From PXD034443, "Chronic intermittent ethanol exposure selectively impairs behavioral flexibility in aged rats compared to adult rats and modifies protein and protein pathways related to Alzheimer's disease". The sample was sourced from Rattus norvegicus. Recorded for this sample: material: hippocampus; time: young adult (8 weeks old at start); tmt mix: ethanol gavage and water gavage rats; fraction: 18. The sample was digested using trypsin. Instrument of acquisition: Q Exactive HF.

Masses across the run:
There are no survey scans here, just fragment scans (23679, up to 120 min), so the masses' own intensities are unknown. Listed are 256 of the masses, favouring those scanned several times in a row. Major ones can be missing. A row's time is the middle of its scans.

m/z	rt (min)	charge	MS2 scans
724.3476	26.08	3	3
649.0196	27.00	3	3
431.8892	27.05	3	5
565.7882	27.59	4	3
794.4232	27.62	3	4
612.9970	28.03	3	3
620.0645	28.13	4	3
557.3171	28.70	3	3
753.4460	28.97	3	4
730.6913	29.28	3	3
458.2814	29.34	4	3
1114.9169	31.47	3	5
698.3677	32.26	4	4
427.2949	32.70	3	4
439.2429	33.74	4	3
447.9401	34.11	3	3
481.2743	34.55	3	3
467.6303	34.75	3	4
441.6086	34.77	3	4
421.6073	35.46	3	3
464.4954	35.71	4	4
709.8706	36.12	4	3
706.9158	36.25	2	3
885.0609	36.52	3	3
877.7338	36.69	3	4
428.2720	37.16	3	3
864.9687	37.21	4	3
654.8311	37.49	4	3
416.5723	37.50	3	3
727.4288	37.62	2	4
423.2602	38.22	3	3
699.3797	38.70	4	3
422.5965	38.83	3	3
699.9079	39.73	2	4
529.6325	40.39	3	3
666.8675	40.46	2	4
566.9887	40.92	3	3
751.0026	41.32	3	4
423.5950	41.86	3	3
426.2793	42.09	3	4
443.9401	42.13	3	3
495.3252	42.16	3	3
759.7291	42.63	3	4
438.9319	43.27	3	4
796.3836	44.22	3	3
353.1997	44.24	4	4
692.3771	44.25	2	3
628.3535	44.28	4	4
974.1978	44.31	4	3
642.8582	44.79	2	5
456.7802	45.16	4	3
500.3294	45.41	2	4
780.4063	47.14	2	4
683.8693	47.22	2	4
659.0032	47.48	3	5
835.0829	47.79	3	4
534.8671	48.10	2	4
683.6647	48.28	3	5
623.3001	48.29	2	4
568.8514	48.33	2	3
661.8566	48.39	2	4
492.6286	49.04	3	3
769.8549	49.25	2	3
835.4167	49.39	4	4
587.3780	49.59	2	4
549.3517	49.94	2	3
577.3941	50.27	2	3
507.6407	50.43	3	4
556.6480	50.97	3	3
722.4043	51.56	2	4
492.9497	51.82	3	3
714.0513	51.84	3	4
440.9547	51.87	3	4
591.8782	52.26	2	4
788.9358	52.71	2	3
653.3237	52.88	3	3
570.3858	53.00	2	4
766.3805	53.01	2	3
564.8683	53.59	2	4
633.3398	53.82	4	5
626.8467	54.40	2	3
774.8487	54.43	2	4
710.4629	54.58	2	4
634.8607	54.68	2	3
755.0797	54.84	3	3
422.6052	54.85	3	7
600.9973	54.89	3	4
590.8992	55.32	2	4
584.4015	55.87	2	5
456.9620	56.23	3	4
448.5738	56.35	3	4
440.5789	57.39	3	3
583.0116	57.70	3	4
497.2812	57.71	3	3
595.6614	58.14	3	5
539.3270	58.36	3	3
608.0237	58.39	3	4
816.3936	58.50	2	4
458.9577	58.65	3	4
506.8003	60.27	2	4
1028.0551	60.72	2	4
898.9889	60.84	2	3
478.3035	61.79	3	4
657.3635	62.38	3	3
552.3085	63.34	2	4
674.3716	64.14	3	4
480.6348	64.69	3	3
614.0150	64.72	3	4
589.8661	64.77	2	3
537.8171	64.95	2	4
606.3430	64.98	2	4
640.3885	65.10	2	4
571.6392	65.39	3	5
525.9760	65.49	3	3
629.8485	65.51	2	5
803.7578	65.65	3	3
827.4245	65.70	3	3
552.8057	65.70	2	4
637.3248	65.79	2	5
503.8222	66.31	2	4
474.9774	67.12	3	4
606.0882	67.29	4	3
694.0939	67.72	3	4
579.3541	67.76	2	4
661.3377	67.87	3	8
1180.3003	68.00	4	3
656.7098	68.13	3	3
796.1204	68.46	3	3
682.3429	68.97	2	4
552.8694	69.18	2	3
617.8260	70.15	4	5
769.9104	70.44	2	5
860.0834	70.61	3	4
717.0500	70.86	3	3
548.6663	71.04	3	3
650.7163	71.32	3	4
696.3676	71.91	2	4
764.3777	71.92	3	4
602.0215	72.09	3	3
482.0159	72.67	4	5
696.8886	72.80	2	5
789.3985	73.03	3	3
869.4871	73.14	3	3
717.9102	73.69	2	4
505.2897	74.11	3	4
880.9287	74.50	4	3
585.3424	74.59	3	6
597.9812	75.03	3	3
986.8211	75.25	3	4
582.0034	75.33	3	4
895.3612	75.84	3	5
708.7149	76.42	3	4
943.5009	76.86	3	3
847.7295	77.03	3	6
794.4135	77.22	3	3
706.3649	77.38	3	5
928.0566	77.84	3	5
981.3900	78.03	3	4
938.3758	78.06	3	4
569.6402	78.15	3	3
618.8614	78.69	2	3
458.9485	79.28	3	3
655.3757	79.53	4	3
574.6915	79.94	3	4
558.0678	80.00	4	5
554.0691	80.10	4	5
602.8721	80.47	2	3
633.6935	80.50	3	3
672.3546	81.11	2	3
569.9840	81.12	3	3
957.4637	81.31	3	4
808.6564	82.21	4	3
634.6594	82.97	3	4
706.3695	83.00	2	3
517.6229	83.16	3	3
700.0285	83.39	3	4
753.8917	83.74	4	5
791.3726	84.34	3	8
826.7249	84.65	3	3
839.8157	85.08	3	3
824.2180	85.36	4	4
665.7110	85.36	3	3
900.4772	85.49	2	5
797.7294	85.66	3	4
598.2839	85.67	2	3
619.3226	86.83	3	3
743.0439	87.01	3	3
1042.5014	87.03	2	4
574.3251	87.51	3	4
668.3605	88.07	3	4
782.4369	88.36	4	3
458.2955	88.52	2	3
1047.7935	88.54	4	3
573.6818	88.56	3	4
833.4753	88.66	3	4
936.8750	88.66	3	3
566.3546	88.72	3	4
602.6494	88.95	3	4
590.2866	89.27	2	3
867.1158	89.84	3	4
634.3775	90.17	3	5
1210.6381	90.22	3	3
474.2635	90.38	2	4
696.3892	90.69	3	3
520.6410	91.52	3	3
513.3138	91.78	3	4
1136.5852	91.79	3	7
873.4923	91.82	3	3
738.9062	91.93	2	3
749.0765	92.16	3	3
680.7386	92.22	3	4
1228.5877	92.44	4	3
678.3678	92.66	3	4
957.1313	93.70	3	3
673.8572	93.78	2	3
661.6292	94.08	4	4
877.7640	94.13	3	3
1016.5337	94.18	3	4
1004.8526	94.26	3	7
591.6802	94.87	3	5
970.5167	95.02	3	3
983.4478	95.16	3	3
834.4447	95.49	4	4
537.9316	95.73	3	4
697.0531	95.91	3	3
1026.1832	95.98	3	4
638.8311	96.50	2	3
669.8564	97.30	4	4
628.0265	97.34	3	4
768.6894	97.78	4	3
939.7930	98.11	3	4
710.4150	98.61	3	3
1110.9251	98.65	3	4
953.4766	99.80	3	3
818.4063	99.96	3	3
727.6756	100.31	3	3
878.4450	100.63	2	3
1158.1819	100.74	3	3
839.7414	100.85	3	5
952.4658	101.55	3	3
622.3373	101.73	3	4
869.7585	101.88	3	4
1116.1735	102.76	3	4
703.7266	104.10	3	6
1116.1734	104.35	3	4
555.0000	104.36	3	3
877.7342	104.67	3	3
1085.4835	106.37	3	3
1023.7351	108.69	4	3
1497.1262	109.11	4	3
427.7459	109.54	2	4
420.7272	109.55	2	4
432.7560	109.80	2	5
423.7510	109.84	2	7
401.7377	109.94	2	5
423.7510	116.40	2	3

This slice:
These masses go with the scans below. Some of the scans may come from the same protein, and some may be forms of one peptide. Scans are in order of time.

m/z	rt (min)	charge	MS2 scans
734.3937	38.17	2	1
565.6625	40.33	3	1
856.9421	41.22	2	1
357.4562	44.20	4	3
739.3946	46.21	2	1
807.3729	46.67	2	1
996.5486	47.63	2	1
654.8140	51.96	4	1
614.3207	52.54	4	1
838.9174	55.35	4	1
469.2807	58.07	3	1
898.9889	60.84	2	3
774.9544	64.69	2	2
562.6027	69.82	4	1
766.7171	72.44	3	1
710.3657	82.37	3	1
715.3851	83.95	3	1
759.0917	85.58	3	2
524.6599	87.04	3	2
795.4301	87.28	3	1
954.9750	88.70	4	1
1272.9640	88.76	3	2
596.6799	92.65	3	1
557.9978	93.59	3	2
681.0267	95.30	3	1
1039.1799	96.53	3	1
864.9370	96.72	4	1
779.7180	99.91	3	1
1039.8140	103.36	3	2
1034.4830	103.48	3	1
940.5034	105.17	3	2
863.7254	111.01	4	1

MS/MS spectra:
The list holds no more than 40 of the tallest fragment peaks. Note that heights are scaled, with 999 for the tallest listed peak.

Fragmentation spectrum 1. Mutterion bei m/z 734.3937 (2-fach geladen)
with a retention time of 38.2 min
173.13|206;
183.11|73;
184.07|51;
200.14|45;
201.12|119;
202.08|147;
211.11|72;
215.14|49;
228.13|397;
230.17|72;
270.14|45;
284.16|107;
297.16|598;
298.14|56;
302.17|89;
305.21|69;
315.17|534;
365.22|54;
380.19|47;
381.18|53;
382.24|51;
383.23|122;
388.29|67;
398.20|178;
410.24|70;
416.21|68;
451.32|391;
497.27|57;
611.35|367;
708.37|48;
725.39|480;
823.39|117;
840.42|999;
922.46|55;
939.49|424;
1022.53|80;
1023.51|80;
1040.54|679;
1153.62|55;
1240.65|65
Plausible peptides: {"INSITVDNC[Carbamidomethyl]K[TMTpro]": "99%"}
Fragment matches:
- int. SI-CO, 173.13
- int. SI-H2O, 183.11
- int. NS-H2O, 184.07
- a2, 200.14
- int. SI, 201.12
- int. NS, 202.08
- b2-NH3, 211.11
- int. IT, 215.14
- b2, 228.13
- int. SIT-H2O, 284.16
- b3-H2O, 297.16
- b3-NH3, 298.14
- int. SIT, 302.17
- tag ion, 305.21
- b3, 315.17
- b4-H2O, 410.24
- int. NSIT, 416.21
- y1, 451.32
- y2, 611.35
- y3-NH3, 708.37
- y3, 725.39
- y4-NH3, 823.39
- y4, 840.42
- y5-NH3, 922.46
- y5, 939.49
- y6-H2O, 1022.53
- y6-NH3, 1023.51
- y6, 1040.54
- y7, 1153.62
- y8, 1240.65

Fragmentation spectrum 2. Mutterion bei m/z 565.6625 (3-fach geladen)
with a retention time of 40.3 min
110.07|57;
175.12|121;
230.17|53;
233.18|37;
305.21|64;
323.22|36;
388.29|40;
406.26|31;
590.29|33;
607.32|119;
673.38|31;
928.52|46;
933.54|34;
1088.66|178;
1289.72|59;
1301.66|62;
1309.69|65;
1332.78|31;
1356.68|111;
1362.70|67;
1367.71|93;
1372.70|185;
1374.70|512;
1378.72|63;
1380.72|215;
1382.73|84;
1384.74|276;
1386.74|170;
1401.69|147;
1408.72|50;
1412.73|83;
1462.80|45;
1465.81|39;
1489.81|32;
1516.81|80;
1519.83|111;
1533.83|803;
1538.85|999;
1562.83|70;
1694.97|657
Plausible peptides: {"[TMTpro]-TSYK[TMTpro]PFSTR": "90%"}
Fragment matches:
- y1, 175.12
- tag ion, 305.21
- b1, 406.26
- y5-NH3, 590.29
- y5, 607.32
- b4, 1088.66
- y8, 1289.72
- b6, 1332.78
- precursor, 1694.97

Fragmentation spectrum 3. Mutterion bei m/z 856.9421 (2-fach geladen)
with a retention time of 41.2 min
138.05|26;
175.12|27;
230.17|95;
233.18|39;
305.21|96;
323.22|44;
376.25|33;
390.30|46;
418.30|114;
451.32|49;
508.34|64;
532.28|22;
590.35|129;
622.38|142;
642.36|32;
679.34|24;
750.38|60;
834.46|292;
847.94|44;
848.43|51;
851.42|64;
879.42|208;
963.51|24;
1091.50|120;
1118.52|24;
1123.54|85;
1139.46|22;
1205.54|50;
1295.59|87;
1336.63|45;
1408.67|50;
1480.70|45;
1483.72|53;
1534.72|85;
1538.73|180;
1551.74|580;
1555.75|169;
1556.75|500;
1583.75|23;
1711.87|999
Plausible peptides: {"[TMTpro]-LGDC[Carbamidomethyl]EPDNGK[TMTpro]": "99%"}
Fragment matches:
- tag ion, 305.21
- a1, 390.30
- b1, 418.30
- y1, 451.32
- y2, 508.34
- b3, 590.35
- y3, 622.38
- b4, 750.38
- y5, 834.46
- precursor-H2O^2, 847.94
- precursor-NH3^2, 848.43
- a5, 851.42
- b5, 879.42
- y6, 963.51
- b7, 1091.50
- y7, 1123.54
- b8, 1205.54
- y9, 1295.59

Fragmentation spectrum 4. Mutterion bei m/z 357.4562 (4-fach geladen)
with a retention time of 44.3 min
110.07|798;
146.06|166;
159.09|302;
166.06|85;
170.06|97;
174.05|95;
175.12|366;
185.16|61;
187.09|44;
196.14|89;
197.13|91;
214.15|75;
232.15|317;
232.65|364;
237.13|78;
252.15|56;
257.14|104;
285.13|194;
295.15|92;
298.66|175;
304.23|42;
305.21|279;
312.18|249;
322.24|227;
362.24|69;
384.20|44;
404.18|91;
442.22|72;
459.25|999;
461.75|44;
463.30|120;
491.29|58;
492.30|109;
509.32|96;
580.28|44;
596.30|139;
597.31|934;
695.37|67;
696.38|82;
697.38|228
Plausible peptides: {"[TMTpro]-WQIVHFHR": "99%"}
Fragment matches:
- H immonium, 110.07
- W immonium, 159.09
- y1, 175.12
- int. VH, 237.13
- int. HF-CO, 257.14
- int. HF, 285.13
- y2-NH3, 295.15
- y4^2, 298.66
- tag ion, 305.21
- y2, 312.18
- int. VHF, 384.20
- y3-NH3, 442.22
- y3, 459.25
- a1, 463.30
- b1, 491.29
- y4, 596.30
- y5, 695.37

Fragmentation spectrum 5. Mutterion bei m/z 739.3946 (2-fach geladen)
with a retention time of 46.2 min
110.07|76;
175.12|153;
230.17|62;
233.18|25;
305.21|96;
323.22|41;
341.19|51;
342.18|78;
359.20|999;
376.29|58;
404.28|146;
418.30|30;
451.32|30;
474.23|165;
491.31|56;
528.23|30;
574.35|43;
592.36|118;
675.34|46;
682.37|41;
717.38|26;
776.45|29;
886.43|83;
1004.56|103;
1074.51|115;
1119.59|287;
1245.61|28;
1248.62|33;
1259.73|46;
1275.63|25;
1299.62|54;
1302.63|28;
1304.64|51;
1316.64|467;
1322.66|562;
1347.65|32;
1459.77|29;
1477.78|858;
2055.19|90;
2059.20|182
Plausible peptides: {"[TMTpro]-VSTPSLDDPSR": "99%"}
Fragment matches:
- y1, 175.12
- tag ion, 305.21
- y3-H2O, 341.19
- y3-NH3, 342.18
- y3, 359.20
- a1, 376.29
- b1, 404.28
- y4, 474.23
- b2, 491.31
- int. PSLDD, 528.23
- b3-H2O, 574.35
- b3, 592.36
- b5, 776.45
- y8, 886.43
- b7, 1004.56
- y10, 1074.51
- b8, 1119.59
- precursor, 1477.78

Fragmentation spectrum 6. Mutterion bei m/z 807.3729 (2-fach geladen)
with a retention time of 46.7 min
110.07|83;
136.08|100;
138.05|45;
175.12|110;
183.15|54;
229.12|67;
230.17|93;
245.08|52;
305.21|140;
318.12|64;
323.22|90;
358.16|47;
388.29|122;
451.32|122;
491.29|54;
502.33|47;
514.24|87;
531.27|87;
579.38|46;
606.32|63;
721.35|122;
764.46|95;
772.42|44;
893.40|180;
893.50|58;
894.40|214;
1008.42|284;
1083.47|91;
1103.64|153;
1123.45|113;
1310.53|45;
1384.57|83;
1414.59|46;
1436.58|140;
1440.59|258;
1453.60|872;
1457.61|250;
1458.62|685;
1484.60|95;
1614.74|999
Plausible peptides: {"[TMTpro]-WDDTTC[Carbamidomethyl]PVC[Carbamidomethyl]R": "99%"}
Fragment matches:
- y1, 175.12
- tag ion, 305.21
- y2-NH3, 318.12
- b1, 491.29
- y4-NH3, 514.24
- y4, 531.27
- b2, 606.32
- b3, 721.35
- y7, 893.40
- y8, 1008.42
- b6, 1083.47
- y9, 1123.45

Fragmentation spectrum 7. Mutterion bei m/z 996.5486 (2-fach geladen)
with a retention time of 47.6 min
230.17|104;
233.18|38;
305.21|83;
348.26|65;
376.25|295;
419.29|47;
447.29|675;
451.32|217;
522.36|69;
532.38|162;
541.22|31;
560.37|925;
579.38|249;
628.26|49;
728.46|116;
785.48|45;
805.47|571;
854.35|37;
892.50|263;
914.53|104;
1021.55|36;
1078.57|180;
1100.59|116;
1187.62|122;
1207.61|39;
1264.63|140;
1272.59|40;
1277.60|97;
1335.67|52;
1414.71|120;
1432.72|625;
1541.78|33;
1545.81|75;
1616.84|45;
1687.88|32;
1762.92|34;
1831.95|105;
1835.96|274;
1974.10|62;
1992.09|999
Plausible peptides: {"[TMTpro]-AALPAGEGESPEGAK[TMTpro]": "99%"}
Fragment matches:
- tag ion, 305.21
- a1, 348.26
- b1, 376.25
- a2, 419.29
- b2, 447.29
- y1, 451.32
- y2, 522.36
- a3, 532.38
- int. PAGEGE, 541.22
- b3, 560.37
- y3, 579.38
- b5, 728.46
- b6, 785.48
- y5, 805.47
- y6, 892.50
- b7, 914.53
- y7, 1021.55
- y8, 1078.57
- b9, 1100.59
- b10, 1187.62
- y9, 1207.61
- y10, 1264.63
- y11, 1335.67
- y12-H2O, 1414.71
- y12, 1432.72
- b14, 1541.78
- y13, 1545.81
- y14, 1616.84
- precursor, 1992.09

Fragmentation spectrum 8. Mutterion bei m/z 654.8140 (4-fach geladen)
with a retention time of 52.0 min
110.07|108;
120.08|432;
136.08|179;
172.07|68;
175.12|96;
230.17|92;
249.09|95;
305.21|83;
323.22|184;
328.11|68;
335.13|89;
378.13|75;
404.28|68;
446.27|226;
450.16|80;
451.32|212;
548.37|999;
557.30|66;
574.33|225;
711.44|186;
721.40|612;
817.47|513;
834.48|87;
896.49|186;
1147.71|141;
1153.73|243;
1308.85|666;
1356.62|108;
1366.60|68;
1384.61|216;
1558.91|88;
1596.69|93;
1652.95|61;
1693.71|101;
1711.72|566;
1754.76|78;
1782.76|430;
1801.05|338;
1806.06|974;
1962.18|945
Plausible peptides: {"[TMTpro]-SGTAHEYSSC[Carbamidomethyl]PDDAIFQSLAR": "90%"}
Fragment matches:
- H immonium, 110.07
- F immonium, 120.08
- Y immonium, 136.08
- y1, 175.12
- tag ion, 305.21
- int. PDD, 328.11
- y4, 446.27
- y5-NH3, 557.30
- y5, 574.33
- y6, 721.40
- y7, 834.48
- a10, 1356.62
- b10-H2O, 1366.60
- b10, 1384.61
- b12, 1596.69
- b13-H2O, 1693.71
- b13, 1711.72
- a14, 1754.76
- b14, 1782.76

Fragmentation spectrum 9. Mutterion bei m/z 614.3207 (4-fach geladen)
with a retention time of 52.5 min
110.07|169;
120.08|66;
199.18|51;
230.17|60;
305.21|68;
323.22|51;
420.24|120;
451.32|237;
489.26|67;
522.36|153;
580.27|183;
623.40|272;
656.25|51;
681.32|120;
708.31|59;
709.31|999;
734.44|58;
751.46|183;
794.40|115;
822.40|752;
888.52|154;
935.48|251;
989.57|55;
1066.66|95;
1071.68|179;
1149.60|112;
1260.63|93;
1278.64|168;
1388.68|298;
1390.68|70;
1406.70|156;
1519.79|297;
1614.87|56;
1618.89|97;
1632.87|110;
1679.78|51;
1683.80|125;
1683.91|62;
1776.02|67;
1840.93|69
Plausible peptides: {"[TMTpro]-DC[Carbamidomethyl]ELLLQEC[Carbamidomethyl]THQTAK[TMTpro]": "99%"}
Fragment matches:
- H immonium, 110.07
- tag ion, 305.21
- b1, 420.24
- y1, 451.32
- y2, 522.36
- b2, 580.27
- y3, 623.40
- a3, 681.32
- b3, 709.31
- y4-NH3, 734.44
- y4, 751.46
- a4, 794.40
- b4, 822.40
- y5, 888.52
- b5, 935.48
- y6, 989.57
- y7, 1149.60
- y8-H2O, 1260.63
- y8, 1278.64
- y9-H2O, 1388.68
- y9, 1406.70
- y10, 1519.79
- y11-H2O, 1614.87
- y11, 1632.87

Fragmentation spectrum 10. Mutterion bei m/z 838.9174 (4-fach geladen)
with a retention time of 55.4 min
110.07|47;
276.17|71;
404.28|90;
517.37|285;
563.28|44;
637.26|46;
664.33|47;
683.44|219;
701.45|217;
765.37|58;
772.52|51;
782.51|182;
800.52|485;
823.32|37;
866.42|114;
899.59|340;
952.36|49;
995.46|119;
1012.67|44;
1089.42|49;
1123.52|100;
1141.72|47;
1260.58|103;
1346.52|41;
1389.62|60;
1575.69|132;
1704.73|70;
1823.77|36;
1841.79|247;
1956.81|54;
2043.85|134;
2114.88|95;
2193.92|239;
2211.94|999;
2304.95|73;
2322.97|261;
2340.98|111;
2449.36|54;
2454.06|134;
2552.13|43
Plausible peptides: {"[TMTpro]-VIPSVVIEPASN[Deamidated]HEGEEHQETTTGTETR": "98%"}
Fragment matches:
- H immonium, 110.07
- y2, 276.17
- b1, 404.28
- b2, 517.37
- y5, 563.28
- int. PASN[Deamidated]HE, 637.26
- y6, 664.33
- b4-H2O, 683.44
- b4, 701.45
- y7, 765.37
- a5, 772.52
- b5-H2O, 782.51
- b5, 800.52
- y8, 866.42
- b6, 899.59
- y9, 995.46
- b7, 1012.67
- y10, 1123.52
- b8, 1141.72
- y11, 1260.58
- y12, 1389.62
- y14, 1575.69
- y15, 1704.73
- y16-H2O, 1823.77
- y16, 1841.79
- y17, 1956.81
- y18, 2043.85
- y19, 2114.88
- y20-H2O, 2193.92
- y20, 2211.94
- y21-H2O, 2322.97
- y21, 2340.98
- y22, 2454.06

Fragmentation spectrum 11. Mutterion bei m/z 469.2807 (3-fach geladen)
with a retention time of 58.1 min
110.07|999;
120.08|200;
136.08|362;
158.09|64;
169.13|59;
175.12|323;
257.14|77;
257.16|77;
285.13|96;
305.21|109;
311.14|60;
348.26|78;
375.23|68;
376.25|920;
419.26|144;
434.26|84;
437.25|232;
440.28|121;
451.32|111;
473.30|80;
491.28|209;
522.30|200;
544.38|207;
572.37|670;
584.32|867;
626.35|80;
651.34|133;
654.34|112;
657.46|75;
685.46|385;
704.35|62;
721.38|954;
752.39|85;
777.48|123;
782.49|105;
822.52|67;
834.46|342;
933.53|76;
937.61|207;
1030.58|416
Plausible peptides: {"[TMTpro]-APVLHFYVR": "99%"}
Fragment matches:
- H immonium, 110.07
- F immonium, 120.08
- Y immonium, 136.08
- y1-NH3, 158.09
- y1, 175.12
- int. HF-CO, 257.14
- y2-NH3, 257.16
- int. HF, 285.13
- tag ion, 305.21
- int. FY, 311.14
- a1, 348.26
- b1, 376.25
- y3, 437.25
- b2, 473.30
- a3, 544.38
- b3, 572.37
- y4, 584.32
- a4, 657.46
- b4, 685.46
- y5-NH3, 704.35
- y5, 721.38
- b5, 822.52
- y6, 834.46
- y7, 933.53
- y8, 1030.58

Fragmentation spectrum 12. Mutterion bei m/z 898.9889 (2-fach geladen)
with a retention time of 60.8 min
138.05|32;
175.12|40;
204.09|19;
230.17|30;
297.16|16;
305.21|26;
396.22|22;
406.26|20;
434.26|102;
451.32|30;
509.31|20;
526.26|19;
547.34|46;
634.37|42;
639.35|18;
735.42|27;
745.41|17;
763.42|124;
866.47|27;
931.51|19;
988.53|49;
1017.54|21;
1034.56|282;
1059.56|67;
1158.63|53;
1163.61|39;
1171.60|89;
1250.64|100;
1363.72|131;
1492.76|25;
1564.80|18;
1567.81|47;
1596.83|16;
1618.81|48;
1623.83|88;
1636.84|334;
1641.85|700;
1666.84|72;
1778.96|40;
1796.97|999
Plausible peptides: {"[TMTpro]-ELSEPAGAVIYTSR": "99%"}
Fragment matches:
- y1, 175.12
- int. PAGA, 297.16
- tag ion, 305.21
- y7-H2O^2, 396.22
- a1, 406.26
- b1, 434.26
- int. PAGAVI, 509.31
- y4, 526.26
- b2, 547.34
- b3, 634.37
- y5, 639.35
- a4, 735.42
- b4-H2O, 745.41
- b4, 763.42
- y8, 866.47
- b6, 931.51
- b7, 988.53
- y10-NH3, 1017.54
- y10, 1034.56
- b8, 1059.56
- b9, 1158.63
- y11, 1163.61
- y12, 1250.64
- y13, 1363.72
- precursor, 1796.97

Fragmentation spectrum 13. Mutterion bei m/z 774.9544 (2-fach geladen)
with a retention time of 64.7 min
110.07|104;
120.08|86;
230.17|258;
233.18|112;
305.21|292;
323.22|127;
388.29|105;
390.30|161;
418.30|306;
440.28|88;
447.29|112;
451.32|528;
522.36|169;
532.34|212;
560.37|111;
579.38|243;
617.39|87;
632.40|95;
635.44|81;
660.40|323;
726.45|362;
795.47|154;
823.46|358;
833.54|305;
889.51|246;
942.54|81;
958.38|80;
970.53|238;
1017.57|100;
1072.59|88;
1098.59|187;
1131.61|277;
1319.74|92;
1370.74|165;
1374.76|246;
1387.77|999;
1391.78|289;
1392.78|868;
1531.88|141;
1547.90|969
Plausible peptides: {"[TMTpro]-LNQYFQK[TMTpro]": "99%"}
Fragment matches:
- F immonium, 120.08
- tag ion, 305.21
- a1, 390.30
- b1, 418.30
- y1, 451.32
- b2, 532.34
- y2, 579.38
- a3, 632.40
- b3, 660.40
- y3, 726.45
- a4, 795.47
- b4, 823.46
- y4, 889.51
- a5, 942.54
- b5, 970.53
- y5, 1017.57
- b6, 1098.59
- y6, 1131.61

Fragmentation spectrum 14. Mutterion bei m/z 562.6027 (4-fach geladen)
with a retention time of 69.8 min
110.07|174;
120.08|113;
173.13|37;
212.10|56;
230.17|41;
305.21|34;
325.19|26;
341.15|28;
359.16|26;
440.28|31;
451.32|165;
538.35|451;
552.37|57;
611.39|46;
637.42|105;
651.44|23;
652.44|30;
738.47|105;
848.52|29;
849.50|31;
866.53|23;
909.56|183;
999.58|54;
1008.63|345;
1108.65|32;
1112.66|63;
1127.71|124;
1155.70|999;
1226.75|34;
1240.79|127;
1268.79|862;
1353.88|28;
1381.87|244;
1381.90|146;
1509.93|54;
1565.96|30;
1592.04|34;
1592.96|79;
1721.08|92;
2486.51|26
Plausible peptides: {"[TMTpro]-GK[TMTpro]DVFIIQTVSK[TMTpro]": "99%"}
Fragment matches:
- F immonium, 120.08
- tag ion, 305.21
- y1, 451.32
- y2, 538.35
- y8-H2O^2, 611.39
- y3, 637.42
- y4, 738.47
- y5-H2O, 848.52
- y5-NH3, 849.50
- y5, 866.53
- b3, 909.56
- b4, 1008.63
- a5, 1127.71
- b5, 1155.70
- a6, 1240.79
- b6, 1268.79
- a7, 1353.88
- b7, 1381.87
- b8, 1509.93
- b9-H2O, 1592.96

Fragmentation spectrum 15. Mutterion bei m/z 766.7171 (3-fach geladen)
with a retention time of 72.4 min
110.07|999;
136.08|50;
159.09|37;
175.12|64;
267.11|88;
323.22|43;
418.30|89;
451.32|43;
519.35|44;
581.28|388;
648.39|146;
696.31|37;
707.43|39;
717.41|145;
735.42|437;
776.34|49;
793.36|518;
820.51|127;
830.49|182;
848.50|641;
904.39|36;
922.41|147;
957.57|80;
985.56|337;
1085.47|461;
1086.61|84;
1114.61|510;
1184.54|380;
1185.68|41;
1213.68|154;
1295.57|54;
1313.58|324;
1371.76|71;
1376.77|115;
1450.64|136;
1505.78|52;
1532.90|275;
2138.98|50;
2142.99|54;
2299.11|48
Plausible peptides: {"[TMTpro]-LTESLHEVYEPDWYGR": "99%"}
Fragment matches:
- H immonium, 110.07
- Y immonium, 136.08
- W immonium, 159.09
- y1, 175.12
- int. HE, 267.11
- b1, 418.30
- b2, 519.35
- y4, 581.28
- b3, 648.39
- y5, 696.31
- a4, 707.43
- b4-H2O, 717.41
- b4, 735.42
- y6-NH3, 776.34
- y6, 793.36
- a5, 820.51
- b5-H2O, 830.49
- b5, 848.50
- y7-H2O, 904.39
- y7, 922.41
- a6, 957.57
- b6, 985.56
- y8, 1085.47
- a7, 1086.61
- b7, 1114.61
- y9, 1184.54
- a8, 1185.68
- b8, 1213.68
- y10-H2O, 1295.57
- y10, 1313.58
- y11, 1450.64
- b10, 1505.78

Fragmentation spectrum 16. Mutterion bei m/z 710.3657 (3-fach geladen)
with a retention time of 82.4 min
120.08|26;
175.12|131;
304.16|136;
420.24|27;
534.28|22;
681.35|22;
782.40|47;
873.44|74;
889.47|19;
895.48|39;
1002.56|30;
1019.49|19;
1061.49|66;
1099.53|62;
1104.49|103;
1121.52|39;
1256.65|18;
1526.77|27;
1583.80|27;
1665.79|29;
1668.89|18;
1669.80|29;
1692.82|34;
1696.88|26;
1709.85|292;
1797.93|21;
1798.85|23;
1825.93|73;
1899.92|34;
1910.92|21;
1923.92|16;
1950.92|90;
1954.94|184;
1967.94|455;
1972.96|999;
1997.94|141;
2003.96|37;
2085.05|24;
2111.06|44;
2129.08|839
Plausible peptides: {"[TMTpro]-DNFTLIPEGVNGIEER + a sodium ion in place of a proton (+21.982 Da) (site open)": "90%"}
Fragment matches:
- F immonium, 120.08
- y1, 175.12
- y2, 304.16
- b1, 420.24
- b2, 534.28
- b3, 681.35
- b4, 782.40
- y8, 873.44
- b5, 895.48
- y10-NH3, 1104.49
- y10, 1121.52
- b8, 1256.65
- b11, 1526.77
- b12, 1583.80
- a13, 1668.89
- y15-NH3, 1692.82
- b13, 1696.88
- y15, 1709.85
- a14, 1797.93
- b14, 1825.93
- precursor, 2129.08

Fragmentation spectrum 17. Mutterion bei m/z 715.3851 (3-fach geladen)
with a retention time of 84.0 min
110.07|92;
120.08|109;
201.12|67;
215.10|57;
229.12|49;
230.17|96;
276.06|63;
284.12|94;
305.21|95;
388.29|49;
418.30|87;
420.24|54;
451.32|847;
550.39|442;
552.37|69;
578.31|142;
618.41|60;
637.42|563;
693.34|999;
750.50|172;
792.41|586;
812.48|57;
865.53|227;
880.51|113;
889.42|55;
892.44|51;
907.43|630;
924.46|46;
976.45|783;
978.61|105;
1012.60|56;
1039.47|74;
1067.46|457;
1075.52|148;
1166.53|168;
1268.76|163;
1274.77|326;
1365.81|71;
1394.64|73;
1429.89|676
Plausible peptides: {"[TMTpro]-DSADVDC[Carbamidomethyl]VLDLSVK[TMTpro]": "99%"}
Fragment matches:
- int. LS, 201.12
- int. DV, 215.10
- int. LD, 229.12
- int. DC[Carbamidomethyl], 276.06
- tag ion, 305.21
- b1, 420.24
- y1, 451.32
- y2, 550.39
- b3, 578.31
- y3, 637.42
- b4, 693.34
- y4, 750.50
- b5, 792.41
- y5, 865.53
- b6-H2O, 889.42
- b6, 907.43
- y6, 978.61
- a7, 1039.47
- b7, 1067.46
- b8, 1166.53
- b10, 1394.64
Likely interfering peptide: [TMTpro]-LSIFDVK[TMTpro] (2+), giving b3 618.41, y4 812.48, b5 880.51, y6 1012.60

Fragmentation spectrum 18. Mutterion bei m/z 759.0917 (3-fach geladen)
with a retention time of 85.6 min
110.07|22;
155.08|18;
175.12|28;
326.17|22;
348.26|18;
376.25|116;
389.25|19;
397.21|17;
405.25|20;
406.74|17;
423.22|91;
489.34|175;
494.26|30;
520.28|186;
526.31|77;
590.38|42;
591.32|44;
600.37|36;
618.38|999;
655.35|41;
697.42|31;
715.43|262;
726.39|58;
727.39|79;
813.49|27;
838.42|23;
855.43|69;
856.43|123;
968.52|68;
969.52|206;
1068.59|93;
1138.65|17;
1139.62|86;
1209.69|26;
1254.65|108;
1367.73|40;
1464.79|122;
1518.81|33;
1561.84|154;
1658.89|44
Plausible peptides: {"[TMTpro]-AIEPPPLDAVIEAEHTLR": "99%"}
Fragment matches:
- H immonium, 110.07
- y1, 175.12
- int. PLD, 326.17
- a1, 348.26
- b1, 376.25
- y3, 389.25
- int. PLDA, 397.21
- int. PPPL, 405.25
- int. PPLD, 423.22
- b2, 489.34
- int. PPLDA, 494.26
- int. PPPLD, 520.28
- y4, 526.31
- a3, 590.38
- int. PPPLDA, 591.32
- b3-H2O, 600.37
- b3, 618.38
- y5, 655.35
- b4-H2O, 697.42
- b4, 715.43
- y6, 726.39
- y7, 855.43
- y8, 968.52

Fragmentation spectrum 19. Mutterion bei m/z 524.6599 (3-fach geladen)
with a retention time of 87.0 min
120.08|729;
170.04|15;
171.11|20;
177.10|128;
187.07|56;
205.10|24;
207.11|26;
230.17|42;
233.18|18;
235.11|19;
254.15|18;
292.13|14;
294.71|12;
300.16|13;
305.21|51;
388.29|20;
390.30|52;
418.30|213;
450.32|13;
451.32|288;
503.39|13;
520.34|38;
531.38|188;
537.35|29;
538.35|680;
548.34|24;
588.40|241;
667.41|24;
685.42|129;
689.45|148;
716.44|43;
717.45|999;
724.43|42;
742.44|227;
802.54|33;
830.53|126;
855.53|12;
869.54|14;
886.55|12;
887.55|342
Plausible peptides: {"[TMTpro]-LLGELGFSK[TMTpro]": "99%"}
Fragment matches:
- F immonium, 120.08
- int. LG, 171.11
- int. GF-CO, 177.10
- int. GE, 187.07
- int. GF, 205.10
- int. FS-CO, 207.11
- int. FS, 235.11
- int. GFS, 292.13
- int. LGE, 300.16
- tag ion, 305.21
- a1, 390.30
- b1, 418.30
- y1, 451.32
- a2, 503.39
- y2-H2O, 520.34
- b2, 531.38
- y2, 538.35
- b3, 588.40
- y3-H2O, 667.41
- y3, 685.42
- a4, 689.45
- b4, 717.45
- y4-H2O, 724.43
- y4, 742.44
- a5, 802.54
- b5, 830.53
- y5, 855.53
- b6-H2O, 869.54
- b6, 887.55

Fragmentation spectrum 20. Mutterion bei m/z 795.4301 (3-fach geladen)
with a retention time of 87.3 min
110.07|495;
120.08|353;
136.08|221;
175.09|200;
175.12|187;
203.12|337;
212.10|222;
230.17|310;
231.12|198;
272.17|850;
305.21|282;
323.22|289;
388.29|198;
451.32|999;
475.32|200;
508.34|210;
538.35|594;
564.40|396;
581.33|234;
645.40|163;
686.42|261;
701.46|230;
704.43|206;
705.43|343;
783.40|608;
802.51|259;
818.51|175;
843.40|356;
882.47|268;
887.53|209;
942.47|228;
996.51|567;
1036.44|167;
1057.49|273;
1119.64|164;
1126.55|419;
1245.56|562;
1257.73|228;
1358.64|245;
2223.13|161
Plausible peptides: {"[TMTpro]-EFW[Oxidation]VNMPNLMTHLK[TMTpro]": "99%"}
Fragment matches:
- H immonium, 110.07
- F immonium, 120.08
- tag ion, 305.21
- y1, 451.32
- y2, 564.40
- b2, 581.33
- y3, 701.46
- b3, 783.40
- y4, 802.51
- b4, 882.47
- b5, 996.51
- y8, 1257.73

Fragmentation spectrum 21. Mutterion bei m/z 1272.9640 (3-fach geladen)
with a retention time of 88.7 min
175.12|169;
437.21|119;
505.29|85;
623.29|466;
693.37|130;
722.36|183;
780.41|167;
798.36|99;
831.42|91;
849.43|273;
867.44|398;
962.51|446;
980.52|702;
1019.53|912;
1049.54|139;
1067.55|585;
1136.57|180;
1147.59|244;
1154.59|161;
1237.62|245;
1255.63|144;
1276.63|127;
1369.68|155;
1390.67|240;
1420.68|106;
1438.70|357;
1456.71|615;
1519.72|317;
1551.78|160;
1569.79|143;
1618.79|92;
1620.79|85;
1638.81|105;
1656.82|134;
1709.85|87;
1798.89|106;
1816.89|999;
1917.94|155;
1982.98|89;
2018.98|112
Plausible peptides: {"[TMTpro]-AESTSSISSTNSLSAATTPTVENEQPSLVWFDR": "99%"}
Fragment matches:
- y1, 175.12
- y3, 437.21
- b2, 505.29
- y4, 623.29
- b4, 693.37
- y5, 722.36
- b5, 780.41
- b6-H2O, 849.43
- b6, 867.44
- b7-H2O, 962.51
- b7, 980.52
- y8, 1019.53
- b8-H2O, 1049.54
- b8, 1067.55
- b9-H2O, 1136.57
- y9, 1147.59
- b9, 1154.59
- b10-H2O, 1237.62
- b10, 1255.63
- y10, 1276.63
- b11, 1369.68
- y11, 1390.67
- b12-H2O, 1438.70
- b12, 1456.71
- y12, 1519.72
- b13-H2O, 1551.78
- b13, 1569.79
- y13, 1618.79
- b14-H2O, 1638.81
- b14, 1656.82
- b15-H2O, 1709.85
- b16, 1798.89
- y15, 1816.89
- y16, 1917.94
- b18-H2O, 1982.98
- y17, 2018.98

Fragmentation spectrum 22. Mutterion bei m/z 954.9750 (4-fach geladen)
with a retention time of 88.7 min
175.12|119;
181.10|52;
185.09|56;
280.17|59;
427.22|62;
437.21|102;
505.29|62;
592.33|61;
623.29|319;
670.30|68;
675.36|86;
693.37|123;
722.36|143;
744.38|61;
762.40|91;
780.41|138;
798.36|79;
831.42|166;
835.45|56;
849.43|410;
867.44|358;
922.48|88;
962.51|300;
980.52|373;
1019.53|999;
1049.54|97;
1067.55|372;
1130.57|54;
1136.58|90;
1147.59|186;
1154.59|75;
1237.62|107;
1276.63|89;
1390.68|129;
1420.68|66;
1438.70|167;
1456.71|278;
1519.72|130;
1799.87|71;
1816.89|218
The same neutral mass as scan 21, at another charge and at about the same time. Shared peaks include that scan's y4, y5, y8, y9, y10, y11, y12 and y15.
Plausible peptides: {"[TMTpro]-AESTSSISSTNSLSAATTPTVENEQPSLVWFDR": "99%"}
Fragment matches:
- y1, 175.12
- int. PS, 185.09
- int. PTVE, 427.22
- y3, 437.21
- b2, 505.29
- b3, 592.33
- y4, 623.29
- int. PTVENE, 670.30
- b4-H2O, 675.36
- b4, 693.37
- y5, 722.36
- b5-H2O, 762.40
- b5, 780.41
- y6, 835.45
- b6-H2O, 849.43
- b6, 867.44
- y7, 922.48
- b7-H2O, 962.51
- b7, 980.52
- y8, 1019.53
- b8-H2O, 1049.54
- b8, 1067.55
- y9-NH3, 1130.57
- b9-H2O, 1136.58
- y9, 1147.59
- b9, 1154.59
- b10-H2O, 1237.62
- y10, 1276.63
- y11, 1390.68
- b12-H2O, 1438.70
- b12, 1456.71
- y12, 1519.72
- y15-NH3, 1799.87
- y15, 1816.89

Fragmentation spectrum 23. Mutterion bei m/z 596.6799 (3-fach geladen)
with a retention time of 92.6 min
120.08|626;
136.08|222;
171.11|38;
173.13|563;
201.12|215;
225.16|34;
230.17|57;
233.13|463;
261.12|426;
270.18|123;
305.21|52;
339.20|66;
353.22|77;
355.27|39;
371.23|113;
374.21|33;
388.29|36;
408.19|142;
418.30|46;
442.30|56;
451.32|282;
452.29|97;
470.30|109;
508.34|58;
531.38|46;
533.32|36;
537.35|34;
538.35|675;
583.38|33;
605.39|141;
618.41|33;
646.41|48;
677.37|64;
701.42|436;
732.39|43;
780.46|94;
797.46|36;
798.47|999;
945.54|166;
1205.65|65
Plausible peptides: {"SIIGVIPYFPYSK[TMTpro]": "99%"}
Fragment matches:
- F immonium, 120.08
- Y immonium, 136.08
- int. IG, 171.11
- a2, 173.13
- b2, 201.12
- int. PY-CO, 233.13
- int. PY, 261.12
- int. IGV, 270.18
- tag ion, 305.21
- b4-H2O, 353.22
- b4, 371.23
- int. IPY, 374.21
- int. PYF, 408.19
- a5, 442.30
- y1, 451.32
- b5-H2O, 452.29
- b5, 470.30
- y2, 538.35
- b6, 583.38
- y3, 701.42
- y4-H2O, 780.46
- y4, 798.47
- y5, 945.54
- y7, 1205.65

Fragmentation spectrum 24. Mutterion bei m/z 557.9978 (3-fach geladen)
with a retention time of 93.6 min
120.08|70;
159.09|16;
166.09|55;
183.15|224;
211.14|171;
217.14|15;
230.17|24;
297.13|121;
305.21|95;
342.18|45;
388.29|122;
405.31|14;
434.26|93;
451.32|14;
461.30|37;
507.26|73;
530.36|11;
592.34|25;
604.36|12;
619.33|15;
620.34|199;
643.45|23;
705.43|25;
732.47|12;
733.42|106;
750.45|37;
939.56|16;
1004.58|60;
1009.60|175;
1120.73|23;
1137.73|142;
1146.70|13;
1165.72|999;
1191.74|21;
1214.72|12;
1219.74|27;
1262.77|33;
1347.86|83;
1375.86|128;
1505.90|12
Plausible peptides: {"[TMTpro]-EWIK[TMTpro]PIMF": "99%"}
Fragment matches:
- F immonium, 120.08
- W immonium, 159.09
- y1, 166.09
- int. PI-CO, 183.15
- int. PI, 211.14
- y2, 297.13
- tag ion, 305.21
- int. PIM, 342.18
- b1, 434.26
- y4, 507.26
- int. K[TMTpro]P, 530.36
- a2, 592.34
- b2, 620.34
- int. IK[TMTpro]P, 643.45
- a3, 705.43
- int. WIK[TMTpro], 732.47
- b3, 733.42
- y5, 939.56
- a4, 1137.73
- b4, 1165.72
- b5, 1262.77
- a6, 1347.86
- b6, 1375.86

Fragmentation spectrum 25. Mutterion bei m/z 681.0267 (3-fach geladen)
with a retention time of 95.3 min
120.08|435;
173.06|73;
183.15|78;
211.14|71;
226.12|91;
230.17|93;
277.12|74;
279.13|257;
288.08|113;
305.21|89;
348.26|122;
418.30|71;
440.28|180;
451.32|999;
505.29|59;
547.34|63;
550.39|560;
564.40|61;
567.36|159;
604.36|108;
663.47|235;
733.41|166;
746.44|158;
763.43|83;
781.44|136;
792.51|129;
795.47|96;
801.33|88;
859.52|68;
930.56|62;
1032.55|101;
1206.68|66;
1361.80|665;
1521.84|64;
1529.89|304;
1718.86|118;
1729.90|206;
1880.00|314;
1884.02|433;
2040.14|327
Plausible peptides: {"DGDESSPILTSFELVK[TMTpro]": "90%"}
Fragment matches:
- F immonium, 120.08
- b2, 173.06
- b3, 288.08
- tag ion, 305.21
- y1, 451.32
- y6-NH3^2, 505.29
- y2, 550.39
- y3, 663.47
- y4, 792.51
- b8, 801.33

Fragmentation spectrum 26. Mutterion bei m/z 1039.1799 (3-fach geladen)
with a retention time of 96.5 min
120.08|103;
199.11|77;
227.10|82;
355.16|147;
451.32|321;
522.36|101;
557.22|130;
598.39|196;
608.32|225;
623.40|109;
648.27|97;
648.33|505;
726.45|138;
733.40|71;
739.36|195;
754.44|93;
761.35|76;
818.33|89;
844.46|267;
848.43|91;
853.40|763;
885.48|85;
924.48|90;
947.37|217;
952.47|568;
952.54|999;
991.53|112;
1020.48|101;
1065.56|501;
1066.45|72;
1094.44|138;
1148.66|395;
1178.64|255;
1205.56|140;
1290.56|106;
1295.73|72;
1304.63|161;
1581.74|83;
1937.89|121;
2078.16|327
Plausible peptides: {"SSEMNVLIPTEGGDFNEFPVPEQFK[TMTpro]": "90%"}
Fragment matches:
- F immonium, 120.08
- int. PEQ, 355.16
- y1, 451.32
- int. PTEGGD, 557.22
- y2, 598.39
- b6, 648.27
- y3, 726.45
- b7, 761.35
- y5, 952.54
- y7, 1148.66
- y8, 1295.73

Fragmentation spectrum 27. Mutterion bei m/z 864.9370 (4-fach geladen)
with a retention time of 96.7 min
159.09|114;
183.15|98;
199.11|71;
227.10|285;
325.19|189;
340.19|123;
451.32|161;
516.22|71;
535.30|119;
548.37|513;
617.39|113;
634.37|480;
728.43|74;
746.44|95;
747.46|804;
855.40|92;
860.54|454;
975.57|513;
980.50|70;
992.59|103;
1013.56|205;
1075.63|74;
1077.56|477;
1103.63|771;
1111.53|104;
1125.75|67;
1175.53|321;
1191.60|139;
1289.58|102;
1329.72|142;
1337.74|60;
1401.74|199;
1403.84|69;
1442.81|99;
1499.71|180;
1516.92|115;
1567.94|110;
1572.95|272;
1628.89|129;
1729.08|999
Plausible peptides: {"[TMTpro]-TEVLLDQPEIWGSGQPINPSM[Oxidation]ES[Phospho]PK[TMTpro]": "95%"}
Fragment matches:
- W immonium, 159.09
- int. PE-CO, 199.11
- int. PE, 227.10
- int. PIN, 325.19
- int. PEI, 340.19
- y1, 451.32
- b2, 535.30
- y2, 548.37
- y3-H3PO4, 617.39
- b3, 634.37
- y4-H3PO4, 746.44
- b4, 747.46
- b5, 860.54
- b6, 975.57
- y6-H3PO4, 980.50
- a7, 1075.63
- y7-H3PO4, 1077.56
- b7, 1103.63
- y7-CH4SO, 1111.53
- y7, 1175.53
- y8-H3PO4, 1191.60
- y8, 1289.58
- b9, 1329.72
- y10-H3PO4, 1401.74
- b10, 1442.81
- y10, 1499.71
- b11, 1628.89

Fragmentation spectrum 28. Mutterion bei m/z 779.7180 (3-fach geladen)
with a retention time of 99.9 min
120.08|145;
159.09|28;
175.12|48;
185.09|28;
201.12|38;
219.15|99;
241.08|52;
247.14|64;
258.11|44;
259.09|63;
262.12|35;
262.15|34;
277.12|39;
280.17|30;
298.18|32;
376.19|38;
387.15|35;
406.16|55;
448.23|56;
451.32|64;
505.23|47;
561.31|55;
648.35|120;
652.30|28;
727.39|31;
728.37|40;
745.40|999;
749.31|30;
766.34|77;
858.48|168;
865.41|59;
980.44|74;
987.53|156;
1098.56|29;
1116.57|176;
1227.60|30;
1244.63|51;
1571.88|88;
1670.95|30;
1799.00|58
Plausible peptides: {"VFEEFNVDLQEELPSLWSR": "99%"}
Fragment matches:
- F immonium, 120.08
- W immonium, 159.09
- y1, 175.12
- int. PS, 185.09
- int. SL, 201.12
- a2, 219.15
- int. EE-H2O, 241.08
- b2, 247.14
- int. QE, 258.11
- int. EE, 259.09
- int. FN, 262.12
- y2, 262.15
- int. FE, 277.12
- int. LPS-H2O, 280.17
- int. LPS, 298.18
- b3, 376.19
- int. QEE, 387.15
- int. FEE, 406.16
- y3, 448.23
- b4, 505.23
- y4, 561.31
- y5, 648.35
- b5, 652.30
- y6-H2O, 727.39
- y6-NH3, 728.37
- y6, 745.40
- b6-NH3, 749.31
- b6, 766.34
- y7, 858.48
- b7, 865.41
- b8, 980.44
- y8, 987.53
- y9-H2O, 1098.56
- y9, 1116.57
- y10-NH3, 1227.60
- y10, 1244.63

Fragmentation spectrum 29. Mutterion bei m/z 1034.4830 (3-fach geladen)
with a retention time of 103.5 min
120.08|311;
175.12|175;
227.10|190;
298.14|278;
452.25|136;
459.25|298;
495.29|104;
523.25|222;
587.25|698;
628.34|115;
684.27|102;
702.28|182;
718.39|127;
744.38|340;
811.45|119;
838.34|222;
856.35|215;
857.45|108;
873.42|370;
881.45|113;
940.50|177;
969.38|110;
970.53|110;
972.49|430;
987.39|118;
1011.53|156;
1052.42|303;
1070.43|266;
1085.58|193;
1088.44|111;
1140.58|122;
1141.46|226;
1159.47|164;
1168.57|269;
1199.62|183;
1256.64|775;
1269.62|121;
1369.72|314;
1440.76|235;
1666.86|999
Plausible peptides: {"[TMTpro]-MC[Trioxidation]DPGMTAFEPEALGNLVEGLDFHR": "90%"}
Fragment matches:
- F immonium, 120.08
- y1, 175.12
- int. EP, 227.10
- int. PEA, 298.14
- y3, 459.25
- b2, 587.25
- b3-H2O, 684.27
- b3, 702.28
- y6, 744.38
- b5-H2O, 838.34
- b5, 856.35
- y7, 873.42
- b6-H2O, 969.38
- y8, 972.49
- b6, 987.39
- b7-H2O, 1070.43
- y9, 1085.58
- b7, 1088.44
- b8-H2O, 1141.46
- b8, 1159.47
- y10, 1199.62
- y11, 1256.64
- y12, 1369.72
- y13, 1440.76
- y15, 1666.86

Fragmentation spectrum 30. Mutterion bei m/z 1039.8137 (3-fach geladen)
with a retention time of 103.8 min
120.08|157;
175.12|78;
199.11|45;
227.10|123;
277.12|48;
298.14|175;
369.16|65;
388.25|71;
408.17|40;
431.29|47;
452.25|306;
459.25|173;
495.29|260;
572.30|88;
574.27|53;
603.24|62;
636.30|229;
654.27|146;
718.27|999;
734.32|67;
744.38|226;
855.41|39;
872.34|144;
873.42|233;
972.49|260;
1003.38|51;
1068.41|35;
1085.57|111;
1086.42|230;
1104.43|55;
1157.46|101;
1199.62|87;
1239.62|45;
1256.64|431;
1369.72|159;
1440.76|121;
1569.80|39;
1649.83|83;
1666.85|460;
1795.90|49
Relative to scan 29, this peptide measures about 15.99 Da heavier. The peaks in common include that scan's y7, y8, y9, y10, y11, y12, y13 and y15. Moved by the same mass: scan 29's b2 to 603.24, b3 to 718.27, b5 to 872.34, b6 to 1003.38, b7 to 1104.43.
Plausible peptides: {"[TMTpro]-M[Oxidation]C[Trioxidation]DPGMTAFEPEALGNLVEGLDFHR": "90%"}
Fragment matches:
- F immonium, 120.08
- y1, 175.12
- int. EP-CO, 199.11
- int. EP, 227.10
- int. FE, 277.12
- int. PEA, 298.14
- b1, 452.25
- y3, 459.25
- y4, 574.27
- b2, 603.24
- b3-CH4SO, 654.27
- b3, 718.27
- y6, 744.38
- y7-H2O, 855.41
- b5, 872.34
- y7, 873.42
- y8, 972.49
- b6, 1003.38
- y9, 1085.57
- b7-H2O, 1086.42
- b7, 1104.43
- b8-H2O, 1157.46
- y10, 1199.62
- y11-NH3, 1239.62
- y11, 1256.64
- y12, 1369.72
- y13, 1440.76
- y14, 1569.80
- y15-NH3, 1649.83
- y15, 1666.85
- y16, 1795.90

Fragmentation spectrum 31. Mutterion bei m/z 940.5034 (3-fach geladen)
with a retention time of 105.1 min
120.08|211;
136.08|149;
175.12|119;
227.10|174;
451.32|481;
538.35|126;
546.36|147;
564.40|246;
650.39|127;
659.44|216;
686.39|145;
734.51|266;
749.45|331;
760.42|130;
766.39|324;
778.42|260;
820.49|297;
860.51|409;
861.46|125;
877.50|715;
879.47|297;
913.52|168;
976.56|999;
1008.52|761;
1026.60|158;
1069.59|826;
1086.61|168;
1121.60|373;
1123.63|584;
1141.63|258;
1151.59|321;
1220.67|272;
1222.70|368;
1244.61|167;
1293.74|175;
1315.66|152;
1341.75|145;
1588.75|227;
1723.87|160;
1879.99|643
Plausible peptides: {"[TMTpro]-TSGDTLELVEESLDLNLLNNAVR": "99%"}
Fragment matches:
- y1, 175.12
- y6, 686.39
- b5, 766.39
- b6-H2O, 861.46
- b6, 879.47
- y8, 913.52
- b7, 1008.52
- y9, 1026.60
- b8, 1121.60
- y10-H2O, 1123.63
- y10, 1141.63
- b9, 1220.67
- y12, 1341.75

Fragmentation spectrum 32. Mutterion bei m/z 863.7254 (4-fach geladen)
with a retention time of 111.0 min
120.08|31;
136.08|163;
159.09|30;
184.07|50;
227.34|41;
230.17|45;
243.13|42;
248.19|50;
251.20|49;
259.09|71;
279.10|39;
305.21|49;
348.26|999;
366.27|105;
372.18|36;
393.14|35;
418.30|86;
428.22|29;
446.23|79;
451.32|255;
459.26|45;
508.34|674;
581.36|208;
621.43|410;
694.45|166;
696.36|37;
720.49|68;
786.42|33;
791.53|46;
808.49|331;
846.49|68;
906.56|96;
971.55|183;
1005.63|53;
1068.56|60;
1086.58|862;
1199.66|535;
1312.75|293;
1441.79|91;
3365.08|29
Plausible peptides: {"[TMTpro]-LYLNYDLLEEAVDLVSEYVDAVLGK[TMTpro]": "99%"}
Fragment matches:
- Y immonium, 136.08
- int. LE, 243.13
- int. EE, 259.09
- int. YD, 279.10
- tag ion, 305.21
- int. LEE, 372.18
- int. NYD, 393.14
- b1, 418.30
- y1, 451.32
- y2, 508.34
- b2, 581.36
- y3, 621.43
- b3, 694.45
- y4, 720.49
- y5, 791.53
- b4, 808.49
- y6, 906.56
- b5, 971.55
- y7, 1005.63
- b6-H2O, 1068.56
- b6, 1086.58
- b7, 1199.66
- b8, 1312.75
- b9, 1441.79

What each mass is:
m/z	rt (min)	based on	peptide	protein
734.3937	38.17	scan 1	INSITVDNC[Carbamidomethyl]K[TMTpro]	Cap1
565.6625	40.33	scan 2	[TMTpro]-TSYK[TMTpro]PFSTR	Pik3c3
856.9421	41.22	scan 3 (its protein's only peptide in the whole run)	[TMTpro]-LGDC[Carbamidomethyl]EPDNGK[TMTpro]	Thsd7a (rests on one peptide)
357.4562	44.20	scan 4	[TMTpro]-WQIVHFHR	Camk2a
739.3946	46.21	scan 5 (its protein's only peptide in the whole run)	[TMTpro]-VSTPSLDDPSR	Plppr3 (rests on one peptide)
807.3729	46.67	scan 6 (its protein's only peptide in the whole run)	[TMTpro]-WDDTTC[Carbamidomethyl]PVC[Carbamidomethyl]R	Brap (rests on one peptide)
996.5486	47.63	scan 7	[TMTpro]-AALPAGEGESPEGAK[TMTpro]	Amph
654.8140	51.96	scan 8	[TMTpro]-SGTAHEYSSC[Carbamidomethyl]PDDAIFQSLAR	Cpe
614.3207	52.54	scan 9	[TMTpro]-DC[Carbamidomethyl]ELLLQEC[Carbamidomethyl]THQTAK[TMTpro]	a variant or close relative of Sec14l2
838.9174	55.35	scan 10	[TMTpro]-VIPSVVIEPASN[Deamidated]HEGEEHQETTTGTETR	Amph
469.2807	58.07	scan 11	[TMTpro]-APVLHFYVR	Pfas
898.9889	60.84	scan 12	[TMTpro]-ELSEPAGAVIYTSR	Pfas
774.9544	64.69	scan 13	[TMTpro]-LNQYFQK[TMTpro]	Dhx9
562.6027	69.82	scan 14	[TMTpro]-GK[TMTpro]DVFIIQTVSK[TMTpro]	Prpsap2
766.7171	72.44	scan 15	[TMTpro]-LTESLHEVYEPDWYGR	Amph
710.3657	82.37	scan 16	[TMTpro]-DNFTLIPEGVNGIEER with a sodium ion in place of a proton (+21.982 Da) (unlocalised)	Crmp1
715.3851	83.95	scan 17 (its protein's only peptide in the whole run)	[TMTpro]-DSADVDC[Carbamidomethyl]VLDLSVK[TMTpro]	Zbtb18 (rests on one peptide)
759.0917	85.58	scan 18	[TMTpro]-AIEPPPLDAVIEAEHTLR	Dhx9
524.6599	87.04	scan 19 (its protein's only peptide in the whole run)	[TMTpro]-LLGELGFSK[TMTpro]	Rrm2b (rests on one peptide)
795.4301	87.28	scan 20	[TMTpro]-EFW[Oxidation]VNMPNLMTHLK[TMTpro]	Sgip1
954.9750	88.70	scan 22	[TMTpro]-AESTSSISSTNSLSAATTPTVENEQPSLVWFDR	Sgip1
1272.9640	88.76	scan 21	[TMTpro]-AESTSSISSTNSLSAATTPTVENEQPSLVWFDR	Sgip1
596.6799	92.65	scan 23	SIIGVIPYFPYSK[TMTpro]	Prpsap2
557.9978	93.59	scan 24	[TMTpro]-EWIK[TMTpro]PIMF	Pfas
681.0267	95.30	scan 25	DGDESSPILTSFELVK[TMTpro]	Pik3c3
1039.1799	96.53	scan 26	SSEMNVLIPTEGGDFNEFPVPEQFK[TMTpro]	Cap1
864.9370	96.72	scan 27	[TMTpro]-TEVLLDQPEIWGSGQPINPSM[Oxidation]ES[Phospho]PK[TMTpro]	Sgip1
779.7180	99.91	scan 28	VFEEFNVDLQEELPSLWSR	Amph
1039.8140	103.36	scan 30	[TMTpro]-M[Oxidation]C[Trioxidation]DPGMTAFEPEALGNLVEGLDFHR	Camk2a
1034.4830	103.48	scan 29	[TMTpro]-MC[Trioxidation]DPGMTAFEPEALGNLVEGLDFHR	Camk2a
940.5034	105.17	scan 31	[TMTpro]-TSGDTLELVEESLDLNLLNNAVR	Nup160
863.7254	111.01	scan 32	[TMTpro]-LYLNYDLLEEAVDLVSEYVDAVLGK[TMTpro]	Nup160

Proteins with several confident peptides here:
- Scans 1 and 26: 2 peptides of Adenylyl cyclase-associated protein 1 (Cap1, Q08163). These scans cover residues 366-375 and 433-457 of its 474 residues.
- Scans 2 and 25: 2 peptides of Phosphatidylinositol 3-kinase catalytic subunit type 3 (Pik3c3, O88763). These scans cover residues 76-84 and 239-254 of its 887 residues.
- Scans 4, 29 and 30: 2 peptides of Calcium/calmodulin-dependent protein kinase type II subunit alpha (Camk2a, P11275). These scans cover residues 372-396 and 462-469 of its 478 residues.
- Scans 7, 10, 15 and 28: 4 peptides of Amphiphysin (Amph, O08838). These scans cover residues 77-92, 179-197, 487-501 and 529-556 of its 683 residues.
- Scans 11, 12 and 24: 3 peptides of Phosphoribosylformylglycinamidine synthase (Pfas, D4AB17). These scans cover residues 2-10, 419-426 and 528-541 of its 1337 residues.
- Scans 13 and 18: 2 peptides of ATP-dependent RNA helicase A (Dhx9, A0A8I6ABZ7). These scans cover residues 188-194 and 823-840 of its 1392 residues.
- Scans 14 and 23: 2 peptides of Phosphoribosyl pyrophosphate synthase-associated protein 2 (Prpsap2, O08618). These scans cover residues 69-80 and 103-115 of its 369 residues.
- Scans 20, 21, 22 and 27: 3 peptides of SH3-containing GRB2-like protein 3-interacting protein 1 (Sgip1, P0DJJ3). These scans cover residues 214-238, 502-534 and 643-656 of its 827 residues.
- Scans 31 and 32: 2 peptides of Nucleoporin 160 (Nup160, D3ZBL6). These scans cover residues 73-95 and 1310-1334 of its 1406 residues.